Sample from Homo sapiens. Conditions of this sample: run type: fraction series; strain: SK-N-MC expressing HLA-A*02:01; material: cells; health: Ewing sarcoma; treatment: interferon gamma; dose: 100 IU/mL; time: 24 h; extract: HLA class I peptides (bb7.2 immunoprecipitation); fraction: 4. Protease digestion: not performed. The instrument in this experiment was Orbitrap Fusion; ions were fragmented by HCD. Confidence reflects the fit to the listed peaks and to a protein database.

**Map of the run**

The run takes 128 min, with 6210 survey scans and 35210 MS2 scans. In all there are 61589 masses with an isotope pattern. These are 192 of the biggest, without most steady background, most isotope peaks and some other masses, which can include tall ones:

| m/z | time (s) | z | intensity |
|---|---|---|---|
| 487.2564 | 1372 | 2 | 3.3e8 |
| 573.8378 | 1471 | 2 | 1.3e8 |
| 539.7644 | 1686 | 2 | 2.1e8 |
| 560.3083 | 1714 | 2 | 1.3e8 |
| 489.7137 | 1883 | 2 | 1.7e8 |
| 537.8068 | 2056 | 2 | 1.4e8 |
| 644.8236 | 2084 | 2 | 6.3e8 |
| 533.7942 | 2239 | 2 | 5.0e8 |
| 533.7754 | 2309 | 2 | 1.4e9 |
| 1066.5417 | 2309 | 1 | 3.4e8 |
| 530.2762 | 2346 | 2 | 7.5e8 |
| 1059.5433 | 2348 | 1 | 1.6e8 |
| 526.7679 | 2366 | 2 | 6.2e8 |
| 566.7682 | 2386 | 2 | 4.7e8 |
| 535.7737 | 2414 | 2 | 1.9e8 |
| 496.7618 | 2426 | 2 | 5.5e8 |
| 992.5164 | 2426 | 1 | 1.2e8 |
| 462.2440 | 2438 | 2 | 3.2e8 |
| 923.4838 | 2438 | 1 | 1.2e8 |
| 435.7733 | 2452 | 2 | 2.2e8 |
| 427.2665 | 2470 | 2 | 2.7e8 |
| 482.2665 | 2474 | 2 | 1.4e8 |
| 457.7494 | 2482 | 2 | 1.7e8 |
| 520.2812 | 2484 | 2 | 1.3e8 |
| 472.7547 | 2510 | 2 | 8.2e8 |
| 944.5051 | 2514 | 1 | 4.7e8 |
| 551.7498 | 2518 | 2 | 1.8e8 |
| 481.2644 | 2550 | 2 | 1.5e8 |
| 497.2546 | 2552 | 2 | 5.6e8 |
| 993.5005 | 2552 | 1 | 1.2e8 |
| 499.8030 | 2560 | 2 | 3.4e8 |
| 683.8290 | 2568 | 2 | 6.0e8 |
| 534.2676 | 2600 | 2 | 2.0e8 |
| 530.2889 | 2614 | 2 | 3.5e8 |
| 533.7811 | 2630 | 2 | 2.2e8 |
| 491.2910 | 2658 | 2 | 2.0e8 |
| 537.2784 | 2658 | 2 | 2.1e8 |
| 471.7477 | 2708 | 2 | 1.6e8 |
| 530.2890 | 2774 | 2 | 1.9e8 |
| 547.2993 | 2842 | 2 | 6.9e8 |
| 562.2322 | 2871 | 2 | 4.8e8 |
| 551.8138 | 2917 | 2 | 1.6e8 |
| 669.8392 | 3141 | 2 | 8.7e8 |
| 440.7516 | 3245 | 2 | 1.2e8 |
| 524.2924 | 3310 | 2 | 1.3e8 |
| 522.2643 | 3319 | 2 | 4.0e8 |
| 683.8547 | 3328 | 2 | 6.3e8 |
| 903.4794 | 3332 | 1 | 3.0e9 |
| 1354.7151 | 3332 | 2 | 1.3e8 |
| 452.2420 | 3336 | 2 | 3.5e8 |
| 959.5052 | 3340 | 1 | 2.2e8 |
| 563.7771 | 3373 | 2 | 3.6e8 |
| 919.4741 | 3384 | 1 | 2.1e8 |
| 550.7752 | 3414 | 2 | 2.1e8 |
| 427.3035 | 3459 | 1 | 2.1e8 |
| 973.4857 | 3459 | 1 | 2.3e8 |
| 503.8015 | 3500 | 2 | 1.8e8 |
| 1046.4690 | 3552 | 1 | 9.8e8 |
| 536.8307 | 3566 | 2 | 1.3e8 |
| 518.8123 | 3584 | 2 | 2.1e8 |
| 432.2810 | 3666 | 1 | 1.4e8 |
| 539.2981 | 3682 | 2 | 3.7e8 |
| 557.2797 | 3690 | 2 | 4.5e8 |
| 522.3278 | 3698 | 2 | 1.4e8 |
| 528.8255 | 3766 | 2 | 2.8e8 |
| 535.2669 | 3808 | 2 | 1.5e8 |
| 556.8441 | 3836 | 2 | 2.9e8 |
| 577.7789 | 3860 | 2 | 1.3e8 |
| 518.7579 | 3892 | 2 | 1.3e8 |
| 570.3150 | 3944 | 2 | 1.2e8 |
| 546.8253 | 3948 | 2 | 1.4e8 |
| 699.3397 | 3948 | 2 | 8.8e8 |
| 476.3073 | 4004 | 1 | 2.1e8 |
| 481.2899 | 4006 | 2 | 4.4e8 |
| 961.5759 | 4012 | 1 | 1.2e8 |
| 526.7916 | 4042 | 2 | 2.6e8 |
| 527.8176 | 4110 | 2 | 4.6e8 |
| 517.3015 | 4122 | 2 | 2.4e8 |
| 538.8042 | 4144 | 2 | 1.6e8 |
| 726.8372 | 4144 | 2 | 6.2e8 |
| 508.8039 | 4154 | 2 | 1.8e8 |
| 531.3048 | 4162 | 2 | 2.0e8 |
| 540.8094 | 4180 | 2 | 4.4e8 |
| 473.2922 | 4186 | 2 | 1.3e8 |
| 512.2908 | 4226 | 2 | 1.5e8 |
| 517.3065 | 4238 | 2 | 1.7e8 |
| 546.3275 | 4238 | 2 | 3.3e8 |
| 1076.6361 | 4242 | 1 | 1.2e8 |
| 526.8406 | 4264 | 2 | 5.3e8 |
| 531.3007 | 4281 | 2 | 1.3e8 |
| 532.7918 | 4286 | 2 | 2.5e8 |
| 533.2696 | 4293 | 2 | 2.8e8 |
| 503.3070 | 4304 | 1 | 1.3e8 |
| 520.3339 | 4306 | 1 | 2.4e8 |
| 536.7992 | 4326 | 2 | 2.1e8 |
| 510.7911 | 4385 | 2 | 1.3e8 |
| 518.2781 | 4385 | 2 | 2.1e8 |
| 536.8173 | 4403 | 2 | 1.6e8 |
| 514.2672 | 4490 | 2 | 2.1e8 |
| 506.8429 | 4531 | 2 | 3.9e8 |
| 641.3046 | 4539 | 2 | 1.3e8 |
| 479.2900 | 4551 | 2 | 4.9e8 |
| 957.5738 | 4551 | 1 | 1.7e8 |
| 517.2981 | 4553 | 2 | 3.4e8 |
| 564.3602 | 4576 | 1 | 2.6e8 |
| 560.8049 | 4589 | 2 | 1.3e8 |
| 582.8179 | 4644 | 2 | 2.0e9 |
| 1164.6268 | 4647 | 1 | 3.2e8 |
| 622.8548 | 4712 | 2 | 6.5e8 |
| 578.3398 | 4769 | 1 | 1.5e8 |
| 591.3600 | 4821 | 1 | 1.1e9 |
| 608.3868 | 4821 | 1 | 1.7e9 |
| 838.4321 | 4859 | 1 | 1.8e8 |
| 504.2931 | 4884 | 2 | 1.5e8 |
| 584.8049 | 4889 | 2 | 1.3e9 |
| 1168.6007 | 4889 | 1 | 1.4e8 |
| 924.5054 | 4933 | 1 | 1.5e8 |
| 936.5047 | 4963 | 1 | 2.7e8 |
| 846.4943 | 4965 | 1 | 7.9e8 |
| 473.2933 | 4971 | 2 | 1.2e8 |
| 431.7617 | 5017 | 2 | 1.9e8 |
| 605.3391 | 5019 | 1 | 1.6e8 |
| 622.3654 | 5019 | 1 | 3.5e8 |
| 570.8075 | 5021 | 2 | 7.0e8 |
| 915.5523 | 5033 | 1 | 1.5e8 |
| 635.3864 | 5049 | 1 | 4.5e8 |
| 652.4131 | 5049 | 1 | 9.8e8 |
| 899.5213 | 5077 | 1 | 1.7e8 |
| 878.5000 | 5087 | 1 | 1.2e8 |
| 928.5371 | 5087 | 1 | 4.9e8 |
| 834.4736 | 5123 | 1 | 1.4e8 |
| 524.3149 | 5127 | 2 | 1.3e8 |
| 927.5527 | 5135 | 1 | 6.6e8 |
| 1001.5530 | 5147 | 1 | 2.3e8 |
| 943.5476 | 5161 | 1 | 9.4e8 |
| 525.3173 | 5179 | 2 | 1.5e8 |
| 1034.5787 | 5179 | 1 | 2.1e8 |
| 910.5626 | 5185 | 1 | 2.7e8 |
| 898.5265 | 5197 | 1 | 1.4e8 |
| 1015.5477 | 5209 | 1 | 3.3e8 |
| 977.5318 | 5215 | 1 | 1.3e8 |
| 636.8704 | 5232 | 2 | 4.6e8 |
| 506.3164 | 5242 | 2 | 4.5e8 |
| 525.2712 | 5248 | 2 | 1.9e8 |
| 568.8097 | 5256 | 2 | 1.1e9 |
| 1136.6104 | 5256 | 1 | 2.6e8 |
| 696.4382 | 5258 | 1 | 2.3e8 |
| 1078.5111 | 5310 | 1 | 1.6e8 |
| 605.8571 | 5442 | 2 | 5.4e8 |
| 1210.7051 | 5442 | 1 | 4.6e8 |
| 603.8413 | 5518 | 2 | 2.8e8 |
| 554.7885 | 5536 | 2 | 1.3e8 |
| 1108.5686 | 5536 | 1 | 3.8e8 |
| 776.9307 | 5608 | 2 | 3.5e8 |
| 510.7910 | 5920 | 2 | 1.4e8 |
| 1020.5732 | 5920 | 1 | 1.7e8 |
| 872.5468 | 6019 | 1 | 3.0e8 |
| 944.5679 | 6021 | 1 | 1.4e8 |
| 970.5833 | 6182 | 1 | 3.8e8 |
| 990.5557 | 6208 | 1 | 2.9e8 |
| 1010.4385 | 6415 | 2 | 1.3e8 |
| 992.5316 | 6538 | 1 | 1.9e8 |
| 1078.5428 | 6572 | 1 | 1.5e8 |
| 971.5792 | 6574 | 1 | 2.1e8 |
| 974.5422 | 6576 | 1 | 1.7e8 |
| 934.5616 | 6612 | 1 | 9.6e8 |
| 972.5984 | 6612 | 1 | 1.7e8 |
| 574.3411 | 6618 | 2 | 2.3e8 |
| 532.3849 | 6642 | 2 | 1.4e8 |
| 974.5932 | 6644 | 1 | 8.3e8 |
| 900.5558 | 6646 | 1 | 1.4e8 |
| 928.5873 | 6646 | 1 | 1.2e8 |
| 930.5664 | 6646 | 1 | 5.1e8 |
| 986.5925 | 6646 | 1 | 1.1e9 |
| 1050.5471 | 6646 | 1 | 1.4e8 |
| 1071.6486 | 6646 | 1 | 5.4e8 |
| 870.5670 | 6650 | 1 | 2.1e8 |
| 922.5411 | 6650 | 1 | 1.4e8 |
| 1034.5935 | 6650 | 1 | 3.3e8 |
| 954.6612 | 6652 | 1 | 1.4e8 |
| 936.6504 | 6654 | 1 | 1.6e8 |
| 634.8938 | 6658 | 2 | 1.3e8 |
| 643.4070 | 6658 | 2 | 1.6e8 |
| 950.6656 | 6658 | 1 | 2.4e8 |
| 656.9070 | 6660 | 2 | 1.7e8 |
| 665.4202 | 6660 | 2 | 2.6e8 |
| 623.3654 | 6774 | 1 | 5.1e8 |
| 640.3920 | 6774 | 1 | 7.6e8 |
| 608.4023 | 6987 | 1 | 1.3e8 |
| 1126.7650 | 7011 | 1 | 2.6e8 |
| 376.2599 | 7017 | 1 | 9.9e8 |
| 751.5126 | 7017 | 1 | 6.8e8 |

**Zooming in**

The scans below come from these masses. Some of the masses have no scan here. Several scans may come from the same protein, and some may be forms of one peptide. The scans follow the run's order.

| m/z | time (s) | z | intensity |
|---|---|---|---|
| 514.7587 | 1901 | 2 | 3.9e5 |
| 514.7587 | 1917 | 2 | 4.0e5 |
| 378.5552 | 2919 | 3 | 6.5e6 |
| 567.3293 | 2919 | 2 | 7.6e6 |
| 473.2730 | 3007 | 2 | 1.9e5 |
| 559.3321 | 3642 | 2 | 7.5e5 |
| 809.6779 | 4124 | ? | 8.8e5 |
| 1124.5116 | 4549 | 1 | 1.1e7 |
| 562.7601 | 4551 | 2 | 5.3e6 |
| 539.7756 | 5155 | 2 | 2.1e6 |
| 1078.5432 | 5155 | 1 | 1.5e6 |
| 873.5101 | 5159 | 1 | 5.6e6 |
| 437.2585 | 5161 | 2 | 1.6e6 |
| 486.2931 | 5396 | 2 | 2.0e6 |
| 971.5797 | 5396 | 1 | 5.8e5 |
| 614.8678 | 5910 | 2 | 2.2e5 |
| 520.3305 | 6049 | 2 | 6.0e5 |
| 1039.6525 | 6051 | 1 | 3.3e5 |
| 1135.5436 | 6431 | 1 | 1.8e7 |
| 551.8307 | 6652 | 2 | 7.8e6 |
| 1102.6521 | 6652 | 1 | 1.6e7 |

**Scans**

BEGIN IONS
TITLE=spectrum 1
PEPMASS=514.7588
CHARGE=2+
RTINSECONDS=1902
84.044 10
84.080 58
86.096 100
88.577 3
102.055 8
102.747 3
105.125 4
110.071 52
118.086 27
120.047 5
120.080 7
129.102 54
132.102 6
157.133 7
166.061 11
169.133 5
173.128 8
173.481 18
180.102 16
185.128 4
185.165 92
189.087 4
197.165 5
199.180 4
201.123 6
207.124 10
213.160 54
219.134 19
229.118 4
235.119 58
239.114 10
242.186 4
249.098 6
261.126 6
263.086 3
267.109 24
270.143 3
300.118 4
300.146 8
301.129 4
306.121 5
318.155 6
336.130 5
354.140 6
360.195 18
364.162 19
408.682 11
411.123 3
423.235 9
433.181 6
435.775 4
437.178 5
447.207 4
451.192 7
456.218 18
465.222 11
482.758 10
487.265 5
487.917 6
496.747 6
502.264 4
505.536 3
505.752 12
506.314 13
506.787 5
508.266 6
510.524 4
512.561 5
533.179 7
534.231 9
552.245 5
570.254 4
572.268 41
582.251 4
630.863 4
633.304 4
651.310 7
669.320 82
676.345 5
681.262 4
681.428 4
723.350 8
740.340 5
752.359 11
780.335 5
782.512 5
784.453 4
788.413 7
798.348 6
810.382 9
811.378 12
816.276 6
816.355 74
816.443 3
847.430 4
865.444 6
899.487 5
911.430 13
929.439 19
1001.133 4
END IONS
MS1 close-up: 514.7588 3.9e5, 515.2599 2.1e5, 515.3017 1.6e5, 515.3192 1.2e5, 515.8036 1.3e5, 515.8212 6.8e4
Possible sequences:
  VLM(+15.99)PHESTV 99%
From: Cytosolic purine 5'-nucleotidase (NT5C2, P49902)
Peak assignments:
86.10  immonium L/I
185.17  a2
669.32  y6
816.36  y7
235.12  int. PH
213.16  b2
110.07  immonium H
572.27  y5
118.09  y1
267.11  int. HE
219.13  y2
364.16  int. PHE
929.44  y8
360.20  b3
456.22  b8^2+
911.43  b8
505.75  parent-H2O^2+
408.68  y7^2+
465.22  y8^2+
752.36  y7-CH4SO
482.76  parent-CH4SO^2+
84.04  immonium E-H2O
239.11  int. HE-CO
207.12  int. PH-CO
810.38  b7
102.06  immonium E
723.35  b6
651.31  y6-H2O
451.19  int. PHES
865.44  y8-CH4SO
261.13  int. LM(+15.99)
201.12  y2-H2O
354.14  int. HES
249.10  int. HE-H2O
798.35  y7-H2O
552.25  int. PHEST
336.13  int. HES-H2O
847.43  b8-CH4SO
189.09  int. ST

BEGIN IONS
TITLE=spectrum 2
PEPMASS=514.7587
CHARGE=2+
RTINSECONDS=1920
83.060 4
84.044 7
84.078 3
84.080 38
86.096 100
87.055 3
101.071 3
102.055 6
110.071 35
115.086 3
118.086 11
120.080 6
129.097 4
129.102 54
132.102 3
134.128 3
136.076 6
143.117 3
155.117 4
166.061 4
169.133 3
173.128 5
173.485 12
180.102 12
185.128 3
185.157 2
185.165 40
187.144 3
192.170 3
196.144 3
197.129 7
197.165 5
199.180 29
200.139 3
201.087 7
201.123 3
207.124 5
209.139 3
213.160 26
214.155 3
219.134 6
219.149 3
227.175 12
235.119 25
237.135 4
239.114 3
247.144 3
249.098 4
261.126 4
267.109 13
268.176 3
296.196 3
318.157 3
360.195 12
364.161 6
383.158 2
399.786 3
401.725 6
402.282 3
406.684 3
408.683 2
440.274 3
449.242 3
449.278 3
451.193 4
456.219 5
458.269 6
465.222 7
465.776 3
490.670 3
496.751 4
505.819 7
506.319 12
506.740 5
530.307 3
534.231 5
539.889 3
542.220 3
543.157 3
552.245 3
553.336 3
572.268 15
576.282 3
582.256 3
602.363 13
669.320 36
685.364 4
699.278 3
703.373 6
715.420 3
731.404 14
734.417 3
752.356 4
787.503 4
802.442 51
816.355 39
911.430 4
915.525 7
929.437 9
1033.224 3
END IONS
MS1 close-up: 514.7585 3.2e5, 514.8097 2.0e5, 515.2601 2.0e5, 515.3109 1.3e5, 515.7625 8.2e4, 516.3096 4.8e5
The same precursor as scan 1 and at about the same time. The peaks in common include scan 1's y1, y2, y5, y6, y7, y7^2+, y8 and y8^2+.
Possible sequences:
  VLM(+15.99)PHESTV 99%
From: Cytosolic purine 5'-nucleotidase (NT5C2, P49902)
Peak assignments:
86.10  immonium L/I
185.17  a2
816.36  y7
669.32  y6
110.07  immonium H
213.16  b2
572.27  y5
360.20  b3
118.09  y1
929.44  y8
84.04  immonium E-H2O
465.22  y8^2+
102.06  immonium E
364.16  int. PHE
219.13  y2
456.22  b8^2+
451.19  int. PHES
752.36  y7-CH4SO
911.43  b8
530.31  b5-CH4SO
552.25  int. PHEST
296.20  b3-CH4SO
201.12  y2-H2O
408.68  y7^2+

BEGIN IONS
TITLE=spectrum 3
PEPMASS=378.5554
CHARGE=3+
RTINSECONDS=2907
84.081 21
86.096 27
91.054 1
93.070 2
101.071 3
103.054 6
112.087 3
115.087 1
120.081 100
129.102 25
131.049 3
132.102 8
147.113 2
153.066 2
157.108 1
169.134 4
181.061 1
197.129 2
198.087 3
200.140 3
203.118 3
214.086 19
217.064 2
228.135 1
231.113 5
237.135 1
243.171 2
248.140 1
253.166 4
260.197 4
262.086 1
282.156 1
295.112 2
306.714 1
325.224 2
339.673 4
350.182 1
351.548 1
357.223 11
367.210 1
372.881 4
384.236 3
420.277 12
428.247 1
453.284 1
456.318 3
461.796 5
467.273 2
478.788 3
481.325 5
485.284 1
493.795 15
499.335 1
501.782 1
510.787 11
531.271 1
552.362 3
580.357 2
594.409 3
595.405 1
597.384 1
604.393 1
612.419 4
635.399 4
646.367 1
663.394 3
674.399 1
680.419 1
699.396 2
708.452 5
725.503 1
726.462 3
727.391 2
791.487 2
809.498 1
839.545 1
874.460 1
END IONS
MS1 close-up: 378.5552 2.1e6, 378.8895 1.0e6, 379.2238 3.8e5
Possible sequences:
  FM(+15.99)NIRPVKL 99%
From: 2'-5'-oligoadenylate synthase 3 (OAS3, Q9Y6K5)
Peak assignments:
120.08  immonium F
86.10  immonium L/I
84.08  immonium K-NH3
493.80  y8^2+
420.28  y7^2+
357.22  parent-CH4SO^3+
132.10  y1
461.80  y8-CH4SO^2+
481.33  int. RPVK
231.11  b2-CH4SO
260.20  y2
169.13  int. PV-CO
372.88  parent-NH3^3+
612.42  y5
339.67  b5^2+
384.24  int. NIR
112.09  immonium R-NH3
200.14  int. NI-CO
456.32  y4
295.11  b2
197.13  int. PV
325.22  int. PVK
243.17  y2-NH3
725.50  y6
262.09  int. M(+15.99)N
874.46  b7
531.27  int. M(+15.99)NIR
228.14  int. NI
501.78  b8^2+
306.71  y5^2+
839.55  y7
485.28  y8-NH3^2+

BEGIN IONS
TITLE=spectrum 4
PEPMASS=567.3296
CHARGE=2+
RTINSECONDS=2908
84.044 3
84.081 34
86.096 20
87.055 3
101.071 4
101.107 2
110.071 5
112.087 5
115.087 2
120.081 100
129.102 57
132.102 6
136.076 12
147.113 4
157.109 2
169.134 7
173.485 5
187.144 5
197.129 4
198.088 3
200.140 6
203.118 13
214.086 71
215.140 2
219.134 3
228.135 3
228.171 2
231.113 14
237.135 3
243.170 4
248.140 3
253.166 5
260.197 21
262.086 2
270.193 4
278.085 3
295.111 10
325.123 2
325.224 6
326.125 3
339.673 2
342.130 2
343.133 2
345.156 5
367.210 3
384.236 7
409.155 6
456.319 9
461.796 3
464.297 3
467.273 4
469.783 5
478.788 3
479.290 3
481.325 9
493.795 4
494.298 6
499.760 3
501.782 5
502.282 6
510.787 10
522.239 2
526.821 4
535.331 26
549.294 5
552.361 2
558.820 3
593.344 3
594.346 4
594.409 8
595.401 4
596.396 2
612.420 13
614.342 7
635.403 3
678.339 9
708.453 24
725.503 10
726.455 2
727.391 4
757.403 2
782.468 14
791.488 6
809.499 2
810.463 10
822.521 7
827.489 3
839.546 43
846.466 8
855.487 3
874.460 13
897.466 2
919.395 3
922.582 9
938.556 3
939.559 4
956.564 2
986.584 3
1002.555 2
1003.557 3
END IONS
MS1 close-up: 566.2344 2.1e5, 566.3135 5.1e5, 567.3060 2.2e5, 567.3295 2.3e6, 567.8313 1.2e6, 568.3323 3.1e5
The same neutral mass as scan 3, in a different charge state and at about the same time. The peaks in common include that scan's b8^2+, y1, y2, y4, y5, y6, y7 and y8^2+.
Possible sequences:
  FM(+15.99)NIRPVKL 99%
From: 2'-5'-oligoadenylate synthase 3 (OAS3, Q9Y6K5)
Peak assignments:
120.08  immonium F
839.55  y7
84.08  immonium K-NH3
535.33  parent-CH4SO^2+
260.20  y2
86.10  immonium L/I
231.11  b2-CH4SO
612.42  y5
874.46  b7
725.50  y6
295.11  b2
810.46  b7-CH4SO
481.33  int. RPVK
678.34  b5
456.32  y4
922.58  y8-CH4SO
846.47  a7
614.34  b5-CH4SO
822.52  y7-NH3
384.24  int. NIR
132.10  y1
502.28  b8^2+ isotope
325.22  int. PVK
409.16  b3
112.09  immonium R-NH3
345.16  b3-CH4SO
501.78  b8^2+
493.80  y8^2+
243.17  y2-NH3
986.58  y8
558.82  parent-NH3^2+
461.80  y8-CH4SO^2+
87.06  immonium N
938.56  b8-CH4SO
339.67  b5^2+
522.24  b4
101.11  immonium K
1002.56  b8

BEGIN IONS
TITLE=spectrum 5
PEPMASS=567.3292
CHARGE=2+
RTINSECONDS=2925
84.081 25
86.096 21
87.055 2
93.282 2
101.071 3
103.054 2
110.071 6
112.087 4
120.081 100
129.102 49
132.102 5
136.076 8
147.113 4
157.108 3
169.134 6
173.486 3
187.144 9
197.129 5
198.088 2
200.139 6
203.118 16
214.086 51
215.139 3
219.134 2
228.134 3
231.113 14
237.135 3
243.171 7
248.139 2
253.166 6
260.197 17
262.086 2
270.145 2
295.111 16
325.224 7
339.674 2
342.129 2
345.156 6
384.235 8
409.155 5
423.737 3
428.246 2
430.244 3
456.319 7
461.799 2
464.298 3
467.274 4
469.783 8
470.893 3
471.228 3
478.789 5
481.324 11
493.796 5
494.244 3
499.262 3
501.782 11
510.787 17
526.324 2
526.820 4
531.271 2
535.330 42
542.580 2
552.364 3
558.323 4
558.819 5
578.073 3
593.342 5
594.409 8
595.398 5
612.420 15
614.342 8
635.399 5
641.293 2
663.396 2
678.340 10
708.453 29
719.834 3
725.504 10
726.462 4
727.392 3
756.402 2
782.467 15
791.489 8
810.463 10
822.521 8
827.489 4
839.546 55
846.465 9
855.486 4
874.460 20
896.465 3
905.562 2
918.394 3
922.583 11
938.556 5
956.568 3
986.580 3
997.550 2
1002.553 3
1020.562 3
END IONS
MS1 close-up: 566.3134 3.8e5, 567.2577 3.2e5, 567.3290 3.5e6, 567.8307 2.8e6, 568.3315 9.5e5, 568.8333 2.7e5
Same neutral mass as scan 3, in a different charge state and at about the same time. Shared peaks include scan 3's b8^2+, y1, y2, y4, y5, y6, y7 and y8^2+.
Possible sequences:
  FM(+15.99)NIRPVKL 99%
From: 2'-5'-oligoadenylate synthase 3 (OAS3, Q9Y6K5)
Peak assignments:
120.08  immonium F
839.55  y7
535.33  parent-CH4SO^2+
84.08  immonium K-NH3
86.10  immonium L/I
874.46  b7
260.20  y2
295.11  b2
612.42  y5
231.11  b2-CH4SO
501.78  b8^2+
922.58  y8-CH4SO
481.32  int. RPVK
725.50  y6
678.34  b5
810.46  b7-CH4SO
846.47  a7
384.24  int. NIR
822.52  y7-NH3
614.34  b5-CH4SO
456.32  y4
325.22  int. PVK
243.17  y2-NH3
345.16  b3-CH4SO
493.80  y8^2+
132.10  y1
409.16  b3
938.56  b8-CH4SO
558.82  parent-NH3^2+
595.40  y5-NH3
112.09  immonium R-NH3
558.32  parent-H2O^2+
986.58  y8
1002.55  b8
87.06  immonium N
461.80  y8-CH4SO^2+
531.27  int. M(+15.99)NIR
339.67  b5^2+

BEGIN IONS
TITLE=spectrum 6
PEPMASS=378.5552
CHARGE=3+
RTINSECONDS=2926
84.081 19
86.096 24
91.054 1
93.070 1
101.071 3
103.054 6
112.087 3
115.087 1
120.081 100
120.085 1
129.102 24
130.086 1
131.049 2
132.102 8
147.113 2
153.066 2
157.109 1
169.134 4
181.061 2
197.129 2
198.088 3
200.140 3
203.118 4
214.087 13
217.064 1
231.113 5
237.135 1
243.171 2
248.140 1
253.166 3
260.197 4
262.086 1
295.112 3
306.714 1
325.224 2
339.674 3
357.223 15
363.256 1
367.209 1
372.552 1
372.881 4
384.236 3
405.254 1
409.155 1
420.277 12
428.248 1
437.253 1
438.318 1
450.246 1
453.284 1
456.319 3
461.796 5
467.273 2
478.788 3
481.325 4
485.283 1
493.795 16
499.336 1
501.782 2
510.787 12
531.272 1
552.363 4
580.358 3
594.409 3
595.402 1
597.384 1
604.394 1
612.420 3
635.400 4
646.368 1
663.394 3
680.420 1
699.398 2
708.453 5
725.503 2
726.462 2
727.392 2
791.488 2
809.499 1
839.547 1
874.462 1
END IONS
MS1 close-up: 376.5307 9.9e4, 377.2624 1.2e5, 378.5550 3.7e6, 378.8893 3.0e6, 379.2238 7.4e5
The same neutral mass as scan 5, in a different charge state and at about the same time. Recurring here: that scan's b8^2+, y1, y2, y4, y5, y6, y7 and y8^2+.
Possible sequences:
  FM(+15.99)NIRPVKL 99%
From: 2'-5'-oligoadenylate synthase 3 (OAS3, Q9Y6K5)
Peak assignments:
120.08  immonium F
86.10  immonium L/I
84.08  immonium K-NH3
493.80  y8^2+
357.22  parent-CH4SO^3+
420.28  y7^2+
132.10  y1
461.80  y8-CH4SO^2+
231.11  b2-CH4SO
372.88  parent-NH3^3+
481.33  int. RPVK
260.20  y2
169.13  int. PV-CO
612.42  y5
295.11  b2
339.67  b5^2+
456.32  y4
384.24  int. NIR
112.09  immonium R-NH3
197.13  int. PV
725.50  y6
501.78  b8^2+
325.22  int. PVK
243.17  y2-NH3
531.27  int. M(+15.99)NIR
372.55  parent-H2O^3+
363.26  y6^2+
262.09  int. M(+15.99)N
306.71  y5^2+
485.28  y8-NH3^2+
874.46  b7
839.55  y7
409.16  b3

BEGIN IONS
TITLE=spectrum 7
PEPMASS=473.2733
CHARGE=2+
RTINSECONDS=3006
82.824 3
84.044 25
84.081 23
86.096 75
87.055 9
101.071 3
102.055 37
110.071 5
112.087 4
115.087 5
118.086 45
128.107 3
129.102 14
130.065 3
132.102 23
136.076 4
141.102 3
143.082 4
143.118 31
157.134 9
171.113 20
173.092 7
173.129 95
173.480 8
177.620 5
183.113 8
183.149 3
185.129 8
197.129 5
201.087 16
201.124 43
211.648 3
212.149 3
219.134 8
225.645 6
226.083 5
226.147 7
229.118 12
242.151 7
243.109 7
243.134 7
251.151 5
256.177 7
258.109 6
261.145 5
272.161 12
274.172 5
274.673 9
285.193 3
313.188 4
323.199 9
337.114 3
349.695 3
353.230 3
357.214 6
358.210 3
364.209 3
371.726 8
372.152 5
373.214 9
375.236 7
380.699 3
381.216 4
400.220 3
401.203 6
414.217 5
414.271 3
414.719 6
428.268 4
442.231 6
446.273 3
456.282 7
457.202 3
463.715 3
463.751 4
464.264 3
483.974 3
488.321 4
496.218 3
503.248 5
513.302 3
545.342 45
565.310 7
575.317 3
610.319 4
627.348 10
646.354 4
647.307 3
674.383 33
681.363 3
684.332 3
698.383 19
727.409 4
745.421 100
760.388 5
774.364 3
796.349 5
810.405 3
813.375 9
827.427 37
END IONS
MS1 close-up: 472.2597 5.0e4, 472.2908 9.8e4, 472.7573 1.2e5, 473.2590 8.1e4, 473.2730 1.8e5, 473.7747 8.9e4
Possible sequences:
  SLAEGLRTV 99%
From: 2'-5'-oligoadenylate synthase 3 (OAS3, Q9Y6K5)
Peak assignments:
745.42  y7
173.13  a2
86.10  immonium L/I
545.34  y5
118.09  y1
201.12  b2
102.06  immonium E
674.38  y6
84.04  immonium E-H2O
201.09  int. AE
272.16  b3
157.13  int. LA-CO
373.21  y7^2+
185.13  int. LA
183.11  b2-H2O
219.13  y2
173.09  int. AE-CO
375.24  y3
258.11  int. AEG
401.20  b4
727.41  b7
488.32  y4
112.09  immonium R-NH3
464.26  parent-H2O^2+
364.21  b7^2+
358.21  y3-NH3
Probably mixed in: GLAAENQEL, 2+, precursor 472.74. Ions: y1 132.10, b2 171.11, b3 242.15, y2 261.15, b4 313.19, b5 442.23, y4 503.25, b7 684.33, y7 774.36, b8 813.38

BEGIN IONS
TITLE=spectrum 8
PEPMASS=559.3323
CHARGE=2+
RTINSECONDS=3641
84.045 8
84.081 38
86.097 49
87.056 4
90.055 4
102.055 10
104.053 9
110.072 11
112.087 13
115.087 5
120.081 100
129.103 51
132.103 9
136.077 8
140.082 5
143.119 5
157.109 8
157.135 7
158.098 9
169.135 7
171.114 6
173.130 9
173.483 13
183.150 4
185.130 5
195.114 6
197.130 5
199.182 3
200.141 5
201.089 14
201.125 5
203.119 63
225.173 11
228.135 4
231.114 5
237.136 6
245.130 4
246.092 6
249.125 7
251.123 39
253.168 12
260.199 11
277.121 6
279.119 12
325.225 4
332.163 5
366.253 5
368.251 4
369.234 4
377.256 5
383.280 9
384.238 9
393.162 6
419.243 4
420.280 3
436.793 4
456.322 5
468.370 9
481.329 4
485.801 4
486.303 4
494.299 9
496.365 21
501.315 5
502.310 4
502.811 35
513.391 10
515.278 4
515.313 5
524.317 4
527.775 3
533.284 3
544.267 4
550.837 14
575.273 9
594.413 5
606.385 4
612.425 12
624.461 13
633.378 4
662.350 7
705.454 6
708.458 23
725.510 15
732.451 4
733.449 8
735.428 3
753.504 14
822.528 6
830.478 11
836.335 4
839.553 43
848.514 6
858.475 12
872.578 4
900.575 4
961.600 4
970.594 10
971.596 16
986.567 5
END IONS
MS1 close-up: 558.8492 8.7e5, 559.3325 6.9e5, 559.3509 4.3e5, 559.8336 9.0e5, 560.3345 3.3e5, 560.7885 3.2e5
Against scan 6, the neutral mass is about 15.99 Da lighter. The peaks in common include that scan's y1, y2, y4, y5, y6, y7 and y7^2+. Shifted by that mass, divided by the ion's charge: that scan's b2 to 279.12, b3 to 393.16, b7 to 858.48, y8^2+ to 485.80.
Possible sequences:
  FMNIRPVKL 99%
From: 2'-5'-oligoadenylate synthase 3 (OAS3, Q9Y6K5)
Peak assignments:
120.08  immonium F
86.10  immonium L/I
839.55  y7
251.12  a2
84.08  immonium K-NH3
725.51  y6
112.09  immonium R-NH3
279.12  b2
858.48  b7
612.43  y5
830.48  a7
260.20  y2
970.59  y8
384.24  int. NIR
104.05  immonium M
132.10  y1
662.35  b5
393.16  b3
822.53  y7-NH3
986.57  b8
456.32  y4
486.30  y8^2+ isotope
515.28  int. MNIR
325.23  int. PVK
485.80  y8^2+
481.33  int. RPVK
87.06  immonium N
420.28  y7^2+
Probably mixed in: RLLLKEFEA, 2+, precursor 559.83. Ions: y1 90.06, b3 383.28, b4 496.37, b5 624.46, b6 753.50, b7 900.58

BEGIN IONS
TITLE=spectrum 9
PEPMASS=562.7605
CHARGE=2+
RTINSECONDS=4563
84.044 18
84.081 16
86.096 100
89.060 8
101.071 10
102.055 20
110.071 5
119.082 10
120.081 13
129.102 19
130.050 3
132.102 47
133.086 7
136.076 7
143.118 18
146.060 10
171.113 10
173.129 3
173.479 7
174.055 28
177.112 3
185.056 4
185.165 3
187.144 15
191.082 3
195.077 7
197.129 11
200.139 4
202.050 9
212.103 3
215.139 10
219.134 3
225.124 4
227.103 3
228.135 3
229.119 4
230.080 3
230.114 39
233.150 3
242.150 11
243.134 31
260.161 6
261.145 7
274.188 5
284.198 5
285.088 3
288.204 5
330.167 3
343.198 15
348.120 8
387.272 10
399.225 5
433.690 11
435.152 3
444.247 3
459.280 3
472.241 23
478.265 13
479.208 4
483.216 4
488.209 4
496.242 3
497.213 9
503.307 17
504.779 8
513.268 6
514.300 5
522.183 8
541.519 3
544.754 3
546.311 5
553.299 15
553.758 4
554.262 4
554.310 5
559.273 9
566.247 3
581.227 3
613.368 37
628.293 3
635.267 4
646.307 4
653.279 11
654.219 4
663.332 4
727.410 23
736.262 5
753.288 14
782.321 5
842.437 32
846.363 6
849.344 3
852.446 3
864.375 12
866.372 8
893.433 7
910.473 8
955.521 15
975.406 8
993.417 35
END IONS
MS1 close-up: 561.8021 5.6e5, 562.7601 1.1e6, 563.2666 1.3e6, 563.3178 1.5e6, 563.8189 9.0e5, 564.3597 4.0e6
Possible sequences:
  QLTEDGDSFL 95%
From: NF-kappa-B inhibitor alpha (NFKBIA, P25963)
Peak assignments:
86.10  immonium L/I
132.10  y1
993.42  b9
472.24  b4
102.06  immonium E
84.04  immonium E-H2O
343.20  b3
120.08  immonium F
242.15  b2
653.28  y6
101.07  a1
975.41  b9-H2O
782.32  y7
554.26  parent-H2O^2+ isotope
553.76  parent-H2O^2+
225.12  b2-NH3
635.27  y6-H2O
444.25  a4
Probably mixed in: GLLDNPELRV, 2+, precursor 563.32. Ions: b2 171.11, y2 274.19, b3 284.20, y3 387.27, b4 399.23, b5 513.27, y5 613.37, y6 727.41, y7 842.44, b8 852.45, y8 955.52

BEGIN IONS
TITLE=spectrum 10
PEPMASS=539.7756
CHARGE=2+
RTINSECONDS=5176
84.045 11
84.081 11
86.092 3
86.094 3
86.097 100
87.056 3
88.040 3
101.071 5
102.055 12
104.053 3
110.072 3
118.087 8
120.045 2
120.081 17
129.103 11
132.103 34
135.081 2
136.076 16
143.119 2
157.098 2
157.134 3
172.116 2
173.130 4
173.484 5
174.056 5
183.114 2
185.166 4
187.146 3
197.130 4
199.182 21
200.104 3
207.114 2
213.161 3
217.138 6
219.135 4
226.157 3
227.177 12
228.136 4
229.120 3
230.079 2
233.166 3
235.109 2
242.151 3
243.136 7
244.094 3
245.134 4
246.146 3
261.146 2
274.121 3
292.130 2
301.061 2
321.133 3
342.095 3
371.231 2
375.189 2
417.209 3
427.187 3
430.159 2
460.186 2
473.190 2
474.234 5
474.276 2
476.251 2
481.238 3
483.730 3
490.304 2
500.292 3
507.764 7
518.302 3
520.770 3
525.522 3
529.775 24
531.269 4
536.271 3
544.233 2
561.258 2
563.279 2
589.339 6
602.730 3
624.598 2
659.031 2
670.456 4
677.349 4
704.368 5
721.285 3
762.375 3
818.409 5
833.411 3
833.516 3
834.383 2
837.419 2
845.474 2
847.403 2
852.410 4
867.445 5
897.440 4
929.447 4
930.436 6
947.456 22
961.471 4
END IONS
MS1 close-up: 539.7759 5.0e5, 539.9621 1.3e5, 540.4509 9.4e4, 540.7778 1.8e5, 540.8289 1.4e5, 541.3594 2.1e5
Possible sequences:
  LLGSFADNEL 99%
From: Protein arginine N-methyltransferase 5 (PRMT5, O14744)
Peak assignments:
86.10  immonium L/I
132.10  y1
947.46  b9
199.18  a2
120.08  immonium F
102.06  immonium E
227.18  b2
84.05  immonium E-H2O
243.14  y2-H2O
589.34  b6
930.44  b9-NH3
704.37  b7
818.41  b8
929.45  b9-H2O
531.27  parent-NH3^2+
274.12  int. GSF-H2O
87.06  immonium N
518.30  b5
88.04  immonium D
244.09  int. NE
500.29  b5-H2O
292.13  int. GSF
430.16  int. ADNE
230.08  int. DN
207.11  int. SF-CO
544.23  y5-NH3
235.11  int. SF
561.26  y5
371.23  b4
261.15  y2
490.30  a5
375.19  y3
473.19  y4-NH3

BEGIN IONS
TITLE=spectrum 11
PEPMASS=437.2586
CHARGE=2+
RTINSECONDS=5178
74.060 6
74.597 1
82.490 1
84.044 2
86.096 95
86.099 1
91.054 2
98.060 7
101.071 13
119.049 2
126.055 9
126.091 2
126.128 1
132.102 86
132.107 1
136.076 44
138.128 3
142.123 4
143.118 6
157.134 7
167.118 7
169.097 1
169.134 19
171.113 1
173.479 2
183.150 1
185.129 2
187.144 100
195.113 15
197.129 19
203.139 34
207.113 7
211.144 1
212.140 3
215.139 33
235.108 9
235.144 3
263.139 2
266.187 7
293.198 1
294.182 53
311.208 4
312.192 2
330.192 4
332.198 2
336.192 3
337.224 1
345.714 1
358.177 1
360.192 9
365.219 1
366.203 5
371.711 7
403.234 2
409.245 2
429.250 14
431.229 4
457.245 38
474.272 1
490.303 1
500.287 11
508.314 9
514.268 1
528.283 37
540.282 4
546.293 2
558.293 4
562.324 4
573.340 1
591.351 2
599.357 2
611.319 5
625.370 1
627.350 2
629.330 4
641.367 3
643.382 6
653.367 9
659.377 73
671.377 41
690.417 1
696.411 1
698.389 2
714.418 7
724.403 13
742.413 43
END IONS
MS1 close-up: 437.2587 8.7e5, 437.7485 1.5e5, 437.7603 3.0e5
Possible sequences:
  TLPPVYAL 99%
From: 2'-5'-oligoadenylate synthase 3 (OAS3, Q9Y6K5)
Peak assignments:
187.14  a2
86.10  immonium L/I
132.10  y1
659.38  y6
294.18  b3-H2O
136.08  immonium Y
742.41  b7
671.38  b6
457.25  int. PPVY
528.28  int. PPVYA
203.14  y2
215.14  b2
197.13  b2-H2O
195.11  int. PP
724.40  b7-H2O
653.37  b6-H2O
360.19  int. PVY
508.31  b5
235.11  int. YA
167.12  int. PP-CO
207.11  int. YA-CO
714.42  a7
74.06  a1
643.38  a6
366.20  y3
562.32  y5
431.23  int. PVYA
235.14  int. VY-CO
185.13  y2-H2O
409.25  b4
263.14  int. VY
312.19  b3
490.30  b5-H2O
211.14  int. LP
183.15  int. LP-CO

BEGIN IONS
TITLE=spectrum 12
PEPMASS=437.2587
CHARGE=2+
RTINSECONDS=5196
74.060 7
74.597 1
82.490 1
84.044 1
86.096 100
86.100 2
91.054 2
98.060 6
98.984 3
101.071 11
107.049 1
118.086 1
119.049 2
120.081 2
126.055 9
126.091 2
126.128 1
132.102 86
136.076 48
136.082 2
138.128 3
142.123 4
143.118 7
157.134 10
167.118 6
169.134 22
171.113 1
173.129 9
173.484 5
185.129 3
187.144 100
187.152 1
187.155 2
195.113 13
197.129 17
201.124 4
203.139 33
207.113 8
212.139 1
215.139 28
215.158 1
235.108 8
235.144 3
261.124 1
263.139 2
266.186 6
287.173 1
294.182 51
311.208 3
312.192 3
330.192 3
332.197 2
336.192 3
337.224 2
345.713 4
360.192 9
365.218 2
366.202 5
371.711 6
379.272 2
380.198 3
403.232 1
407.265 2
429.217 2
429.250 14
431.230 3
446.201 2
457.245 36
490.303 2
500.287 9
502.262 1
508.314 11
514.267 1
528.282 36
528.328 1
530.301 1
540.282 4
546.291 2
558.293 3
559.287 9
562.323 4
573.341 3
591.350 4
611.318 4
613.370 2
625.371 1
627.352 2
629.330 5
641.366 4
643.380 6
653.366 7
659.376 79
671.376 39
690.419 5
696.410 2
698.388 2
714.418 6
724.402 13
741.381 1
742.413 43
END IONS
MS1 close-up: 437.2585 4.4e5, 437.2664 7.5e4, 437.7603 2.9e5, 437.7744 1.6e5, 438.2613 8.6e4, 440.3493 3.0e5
The same precursor as scan 11 and at about the same time. Shared peaks include scan 11's b5, b6, b7, y1, y2, y3, y5 and y6.
Possible sequences:
  TLPPVYAL 95%
From: 2'-5'-oligoadenylate synthase 3 (OAS3, Q9Y6K5)
Peak assignments:
86.10  immonium L/I
187.14  a2
132.10  y1
659.38  y6
294.18  b3-H2O
136.08  immonium Y
742.41  b7
671.38  b6
457.25  int. PPVY
528.28  int. PPVYA
203.14  y2
215.14  b2
197.13  b2-H2O
724.40  b7-H2O
195.11  int. PP
508.31  b5
360.19  int. PVY
207.11  int. YA-CO
235.11  int. YA
74.06  a1
653.37  b6-H2O
167.12  int. PP-CO
643.38  a6
714.42  a7
366.20  y3
562.32  y5
185.13  y2-H2O
235.14  int. VY-CO
431.23  int. PVYA
312.19  b3
407.27  int. LPPV
490.30  b5-H2O
263.14  int. VY

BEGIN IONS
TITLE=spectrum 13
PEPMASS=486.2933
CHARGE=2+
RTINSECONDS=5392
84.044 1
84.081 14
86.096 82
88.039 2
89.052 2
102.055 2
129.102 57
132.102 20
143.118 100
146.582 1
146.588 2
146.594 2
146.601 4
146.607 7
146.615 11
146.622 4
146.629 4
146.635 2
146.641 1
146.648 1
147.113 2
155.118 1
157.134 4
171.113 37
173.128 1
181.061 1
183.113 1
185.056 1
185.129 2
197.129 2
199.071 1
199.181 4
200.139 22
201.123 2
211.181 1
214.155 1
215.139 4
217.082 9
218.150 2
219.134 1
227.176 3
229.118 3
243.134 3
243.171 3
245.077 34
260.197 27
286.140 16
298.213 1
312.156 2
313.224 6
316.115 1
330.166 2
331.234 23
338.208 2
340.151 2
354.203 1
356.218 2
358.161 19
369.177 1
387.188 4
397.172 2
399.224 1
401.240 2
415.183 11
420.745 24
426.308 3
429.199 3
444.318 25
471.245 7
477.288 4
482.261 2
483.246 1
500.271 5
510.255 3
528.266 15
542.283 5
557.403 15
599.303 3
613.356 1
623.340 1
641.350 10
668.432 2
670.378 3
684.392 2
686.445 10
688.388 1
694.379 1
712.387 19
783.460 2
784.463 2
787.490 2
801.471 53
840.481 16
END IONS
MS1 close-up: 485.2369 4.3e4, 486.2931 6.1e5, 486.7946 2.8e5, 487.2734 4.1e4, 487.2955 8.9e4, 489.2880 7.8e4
Possible sequences:
  GLDEIIAKL 99%
From: Myosin-7 (MYH7, P12883) (or a close relative)
Peak assignments:
143.12  a2
86.10  immonium L/I
801.47  y7
171.11  b2
245.08  int. DE
260.20  y2
444.32  y4
420.75  b8^2+
331.23  y3
200.14  int. AK
132.10  y1
712.39  b7
358.16  int. LDE
840.48  b8
286.14  b3
557.40  y5
528.27  b5
84.08  immonium K-NH3
415.18  b4
641.35  b6
686.45  y6
217.08  int. DE-CO
471.25  int. LDEI
313.22  y3-H2O
500.27  a5
215.14  int. EI-CO
477.29  parent-H2O^2+
157.13  int. IA-CO
199.18  int. II-CO
387.19  a4
243.17  y2-NH3
243.13  int. EI
510.26  b5-H2O
229.12  int. LD
227.18  int. II
426.31  y4-H2O
397.17  b4-H2O
401.24  y7^2+
185.13  int. IA
340.15  int. LDE-H2O
684.39  a7
356.22  int. EII
102.06  immonium E
668.43  y6-H2O
201.12  int. LD-CO
88.04  immonium D
338.21  int. EII-H2O
783.46  y7-H2O
623.34  b6-H2O
84.04  immonium E-H2O
613.36  a6
694.38  b7-H2O
298.21  int. IIA

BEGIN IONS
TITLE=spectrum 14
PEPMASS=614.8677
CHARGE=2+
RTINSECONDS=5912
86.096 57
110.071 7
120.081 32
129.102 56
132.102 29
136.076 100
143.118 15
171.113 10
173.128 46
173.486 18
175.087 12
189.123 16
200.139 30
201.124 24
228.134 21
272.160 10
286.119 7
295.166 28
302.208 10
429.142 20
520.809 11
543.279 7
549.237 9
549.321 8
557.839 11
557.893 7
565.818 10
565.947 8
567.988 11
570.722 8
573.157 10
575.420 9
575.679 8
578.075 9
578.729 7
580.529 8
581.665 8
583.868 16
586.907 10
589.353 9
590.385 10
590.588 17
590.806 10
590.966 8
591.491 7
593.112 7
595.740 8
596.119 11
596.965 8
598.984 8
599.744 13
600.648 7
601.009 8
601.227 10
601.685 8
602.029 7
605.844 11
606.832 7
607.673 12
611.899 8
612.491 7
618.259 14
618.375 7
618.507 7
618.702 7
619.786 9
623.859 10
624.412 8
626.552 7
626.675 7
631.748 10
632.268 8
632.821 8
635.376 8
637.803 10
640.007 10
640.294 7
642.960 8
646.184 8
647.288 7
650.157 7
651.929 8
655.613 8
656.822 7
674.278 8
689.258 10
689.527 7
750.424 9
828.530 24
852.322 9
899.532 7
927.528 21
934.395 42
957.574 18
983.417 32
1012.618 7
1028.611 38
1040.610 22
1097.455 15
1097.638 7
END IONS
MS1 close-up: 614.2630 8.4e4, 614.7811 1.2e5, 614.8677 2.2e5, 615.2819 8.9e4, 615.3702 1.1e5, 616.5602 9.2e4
Compared with scan 7, this peptide measures about 283.19 Da heavier. The peaks in common include scan 7's b2 and b3. Shifted by that mass: that scan's y5 to 828.53 (y8 here), y6 to 957.57 (y9 here), y7 to 1028.61 (y10 here).
Possible sequences:
  SLAEGLRTVLGL 99%
From: 2'-5'-oligoadenylate synthase 3 (OAS3, Q9Y6K5)
Peak assignments:
86.10  immonium L/I
173.13  a2
1028.61  y10
132.10  y1
201.12  b2
828.53  y8
1040.61  b10
927.53  b9
957.57  y9
189.12  y2
520.81  b10^2+
171.11  y2-H2O
302.21  y3
272.16  b3
549.32  b11^2+
1012.62  a10
1097.64  b11
899.53  a9

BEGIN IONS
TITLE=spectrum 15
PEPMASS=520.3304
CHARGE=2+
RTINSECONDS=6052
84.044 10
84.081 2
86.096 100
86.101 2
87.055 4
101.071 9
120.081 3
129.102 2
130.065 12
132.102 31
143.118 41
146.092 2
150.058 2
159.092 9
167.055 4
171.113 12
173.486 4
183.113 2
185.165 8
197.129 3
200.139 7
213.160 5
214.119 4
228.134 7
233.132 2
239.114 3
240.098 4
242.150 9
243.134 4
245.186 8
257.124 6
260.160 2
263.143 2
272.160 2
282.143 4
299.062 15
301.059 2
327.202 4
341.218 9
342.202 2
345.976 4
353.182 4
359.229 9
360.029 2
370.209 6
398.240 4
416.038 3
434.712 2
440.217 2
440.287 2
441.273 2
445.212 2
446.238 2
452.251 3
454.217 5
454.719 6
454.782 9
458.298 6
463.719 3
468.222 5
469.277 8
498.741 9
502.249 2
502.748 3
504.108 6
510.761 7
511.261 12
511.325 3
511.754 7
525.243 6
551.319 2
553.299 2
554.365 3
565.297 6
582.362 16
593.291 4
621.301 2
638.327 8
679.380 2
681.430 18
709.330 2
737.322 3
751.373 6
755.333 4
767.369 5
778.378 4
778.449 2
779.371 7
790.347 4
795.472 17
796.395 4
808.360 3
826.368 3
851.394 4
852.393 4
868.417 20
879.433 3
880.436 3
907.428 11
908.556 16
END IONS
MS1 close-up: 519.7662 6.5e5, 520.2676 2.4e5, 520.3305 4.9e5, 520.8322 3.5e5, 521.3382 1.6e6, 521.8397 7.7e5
Possible sequences:
  VLQQIVNLI 99%
From: Protein ENL (MLLT1, Q03111)
Peak assignments:
86.10  immonium L/I
132.10  y1
681.43  b6
795.47  b7
908.56  b8
582.36  b5
84.04  immonium Q-NH3
359.23  y3
101.07  immonium Q
341.22  b3
469.28  b4
245.19  y2
185.17  a2
458.30  y4
370.21  int. LQQ
213.16  b2
87.06  immonium N
327.20  int. IVN
554.37  a5
452.25  b4-NH3
511.33  parent-H2O^2+
778.45  b7-NH3
441.27  y4-NH3
342.20  y3-NH3
440.29  y4-H2O

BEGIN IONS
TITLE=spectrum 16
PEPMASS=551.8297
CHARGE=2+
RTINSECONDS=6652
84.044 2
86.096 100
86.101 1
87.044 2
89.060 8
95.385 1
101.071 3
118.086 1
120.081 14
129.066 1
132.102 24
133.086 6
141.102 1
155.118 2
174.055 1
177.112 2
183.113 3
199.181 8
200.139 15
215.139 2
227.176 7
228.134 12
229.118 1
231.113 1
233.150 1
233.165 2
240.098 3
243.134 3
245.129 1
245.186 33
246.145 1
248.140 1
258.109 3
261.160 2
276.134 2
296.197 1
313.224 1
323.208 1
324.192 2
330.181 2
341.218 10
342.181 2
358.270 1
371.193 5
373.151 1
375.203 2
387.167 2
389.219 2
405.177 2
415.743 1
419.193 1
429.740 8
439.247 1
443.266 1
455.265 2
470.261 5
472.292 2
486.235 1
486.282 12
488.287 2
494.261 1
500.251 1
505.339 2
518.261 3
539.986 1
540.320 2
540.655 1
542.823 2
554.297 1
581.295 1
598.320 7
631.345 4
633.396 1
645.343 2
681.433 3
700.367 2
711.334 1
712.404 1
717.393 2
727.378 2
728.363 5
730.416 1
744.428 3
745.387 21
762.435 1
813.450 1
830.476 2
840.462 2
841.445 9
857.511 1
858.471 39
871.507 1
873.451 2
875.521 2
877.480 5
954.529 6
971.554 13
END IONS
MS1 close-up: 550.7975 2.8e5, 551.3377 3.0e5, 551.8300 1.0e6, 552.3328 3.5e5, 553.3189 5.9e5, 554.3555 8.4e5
Possible sequences:
  NLLEQFILL 99%
From: COP9 signalosome complex subunit 7b (COPS7B, Q9H9Q2)
Peak assignments:
86.10  immonium L/I
858.47  b7
245.19  y2
132.10  y1
745.39  b6
200.14  a2
120.08  immonium F
971.55  b8
228.13  b2
341.22  b3
841.45  b7-NH3
227.18  y2-H2O
598.32  b5
954.53  b8-NH3
728.36  b6-NH3
371.19  int. LEQ
470.26  b4
243.13  int. LE
744.43  y6-H2O
258.11  int. EQ
240.10  int. EQ-H2O
518.26  int. LEQF
101.07  immonium Q
405.18  int. EQF
84.04  immonium E-H2O
830.48  a7
233.17  int. FI-CO
387.17  int. EQF-H2O
215.14  int. LE-CO
717.39  a6
276.13  int. QF
727.38  b6-H2O
261.16  int. FI
505.34  y4
389.22  int. QFI
840.46  b7-H2O
875.52  y7
324.19  b3-NH3
542.82  parent-H2O^2+
248.14  int. QF-CO
857.51  y7-H2O
581.30  b5-NH3
358.27  y3
313.22  a3
323.21  b3-H2O
762.44  y6
633.40  y5

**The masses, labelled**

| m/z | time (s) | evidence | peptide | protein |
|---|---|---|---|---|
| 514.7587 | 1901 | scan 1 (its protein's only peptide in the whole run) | VLM(+15.99)PHESTV | NT5C2 (rests on one peptide) |
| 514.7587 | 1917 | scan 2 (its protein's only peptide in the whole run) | VLM(+15.99)PHESTV | NT5C2 (rests on one peptide) |
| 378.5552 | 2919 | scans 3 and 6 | FM(+15.99)NIRPVKL | OAS3 |
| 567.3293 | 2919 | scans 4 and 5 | FM(+15.99)NIRPVKL | OAS3 |
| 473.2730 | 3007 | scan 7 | SLAEGLRTV | OAS3 |
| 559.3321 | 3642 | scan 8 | FMNIRPVKL | OAS3 |
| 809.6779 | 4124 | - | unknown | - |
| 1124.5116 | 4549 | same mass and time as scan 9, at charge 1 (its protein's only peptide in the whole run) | QLTEDGDSFL | NFKBIA (rests on one peptide) |
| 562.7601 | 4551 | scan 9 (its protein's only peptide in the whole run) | QLTEDGDSFL | NFKBIA (rests on one peptide) |
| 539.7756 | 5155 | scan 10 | LLGSFADNEL | PRMT5 |
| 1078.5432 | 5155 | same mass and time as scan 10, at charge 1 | LLGSFADNEL | PRMT5 |
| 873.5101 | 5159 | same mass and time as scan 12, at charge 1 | TLPPVYAL | OAS3 |
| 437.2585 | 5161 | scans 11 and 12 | TLPPVYAL | OAS3 |
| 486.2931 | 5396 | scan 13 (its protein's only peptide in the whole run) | GLDEIIAKL | MYH7 (or a close relative) (rests on one peptide) |
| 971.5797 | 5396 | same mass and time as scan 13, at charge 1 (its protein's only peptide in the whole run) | GLDEIIAKL | MYH7 (or a close relative) (rests on one peptide) |
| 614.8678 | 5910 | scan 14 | SLAEGLRTVLGL | OAS3 |
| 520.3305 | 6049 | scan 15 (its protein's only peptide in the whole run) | VLQQIVNLI | MLLT1 (rests on one peptide) |
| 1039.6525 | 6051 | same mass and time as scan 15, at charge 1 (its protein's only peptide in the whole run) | VLQQIVNLI | MLLT1 (rests on one peptide) |
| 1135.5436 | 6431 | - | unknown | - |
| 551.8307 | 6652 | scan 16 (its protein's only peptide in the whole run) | NLLEQFILL | COPS7B (rests on one peptide) |
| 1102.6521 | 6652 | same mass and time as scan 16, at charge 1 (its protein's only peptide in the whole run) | NLLEQFILL | COPS7B (rests on one peptide) |

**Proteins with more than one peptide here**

- Scans 3, 4, 5, 6, 7, 8, 11, 12 and 14: 4 peptides of 2'-5'-oligoadenylate synthase 3 (OAS3, Q9Y6K5). These scans cover residues 222-229, 247-258 and 590-598 of its 1087 residues.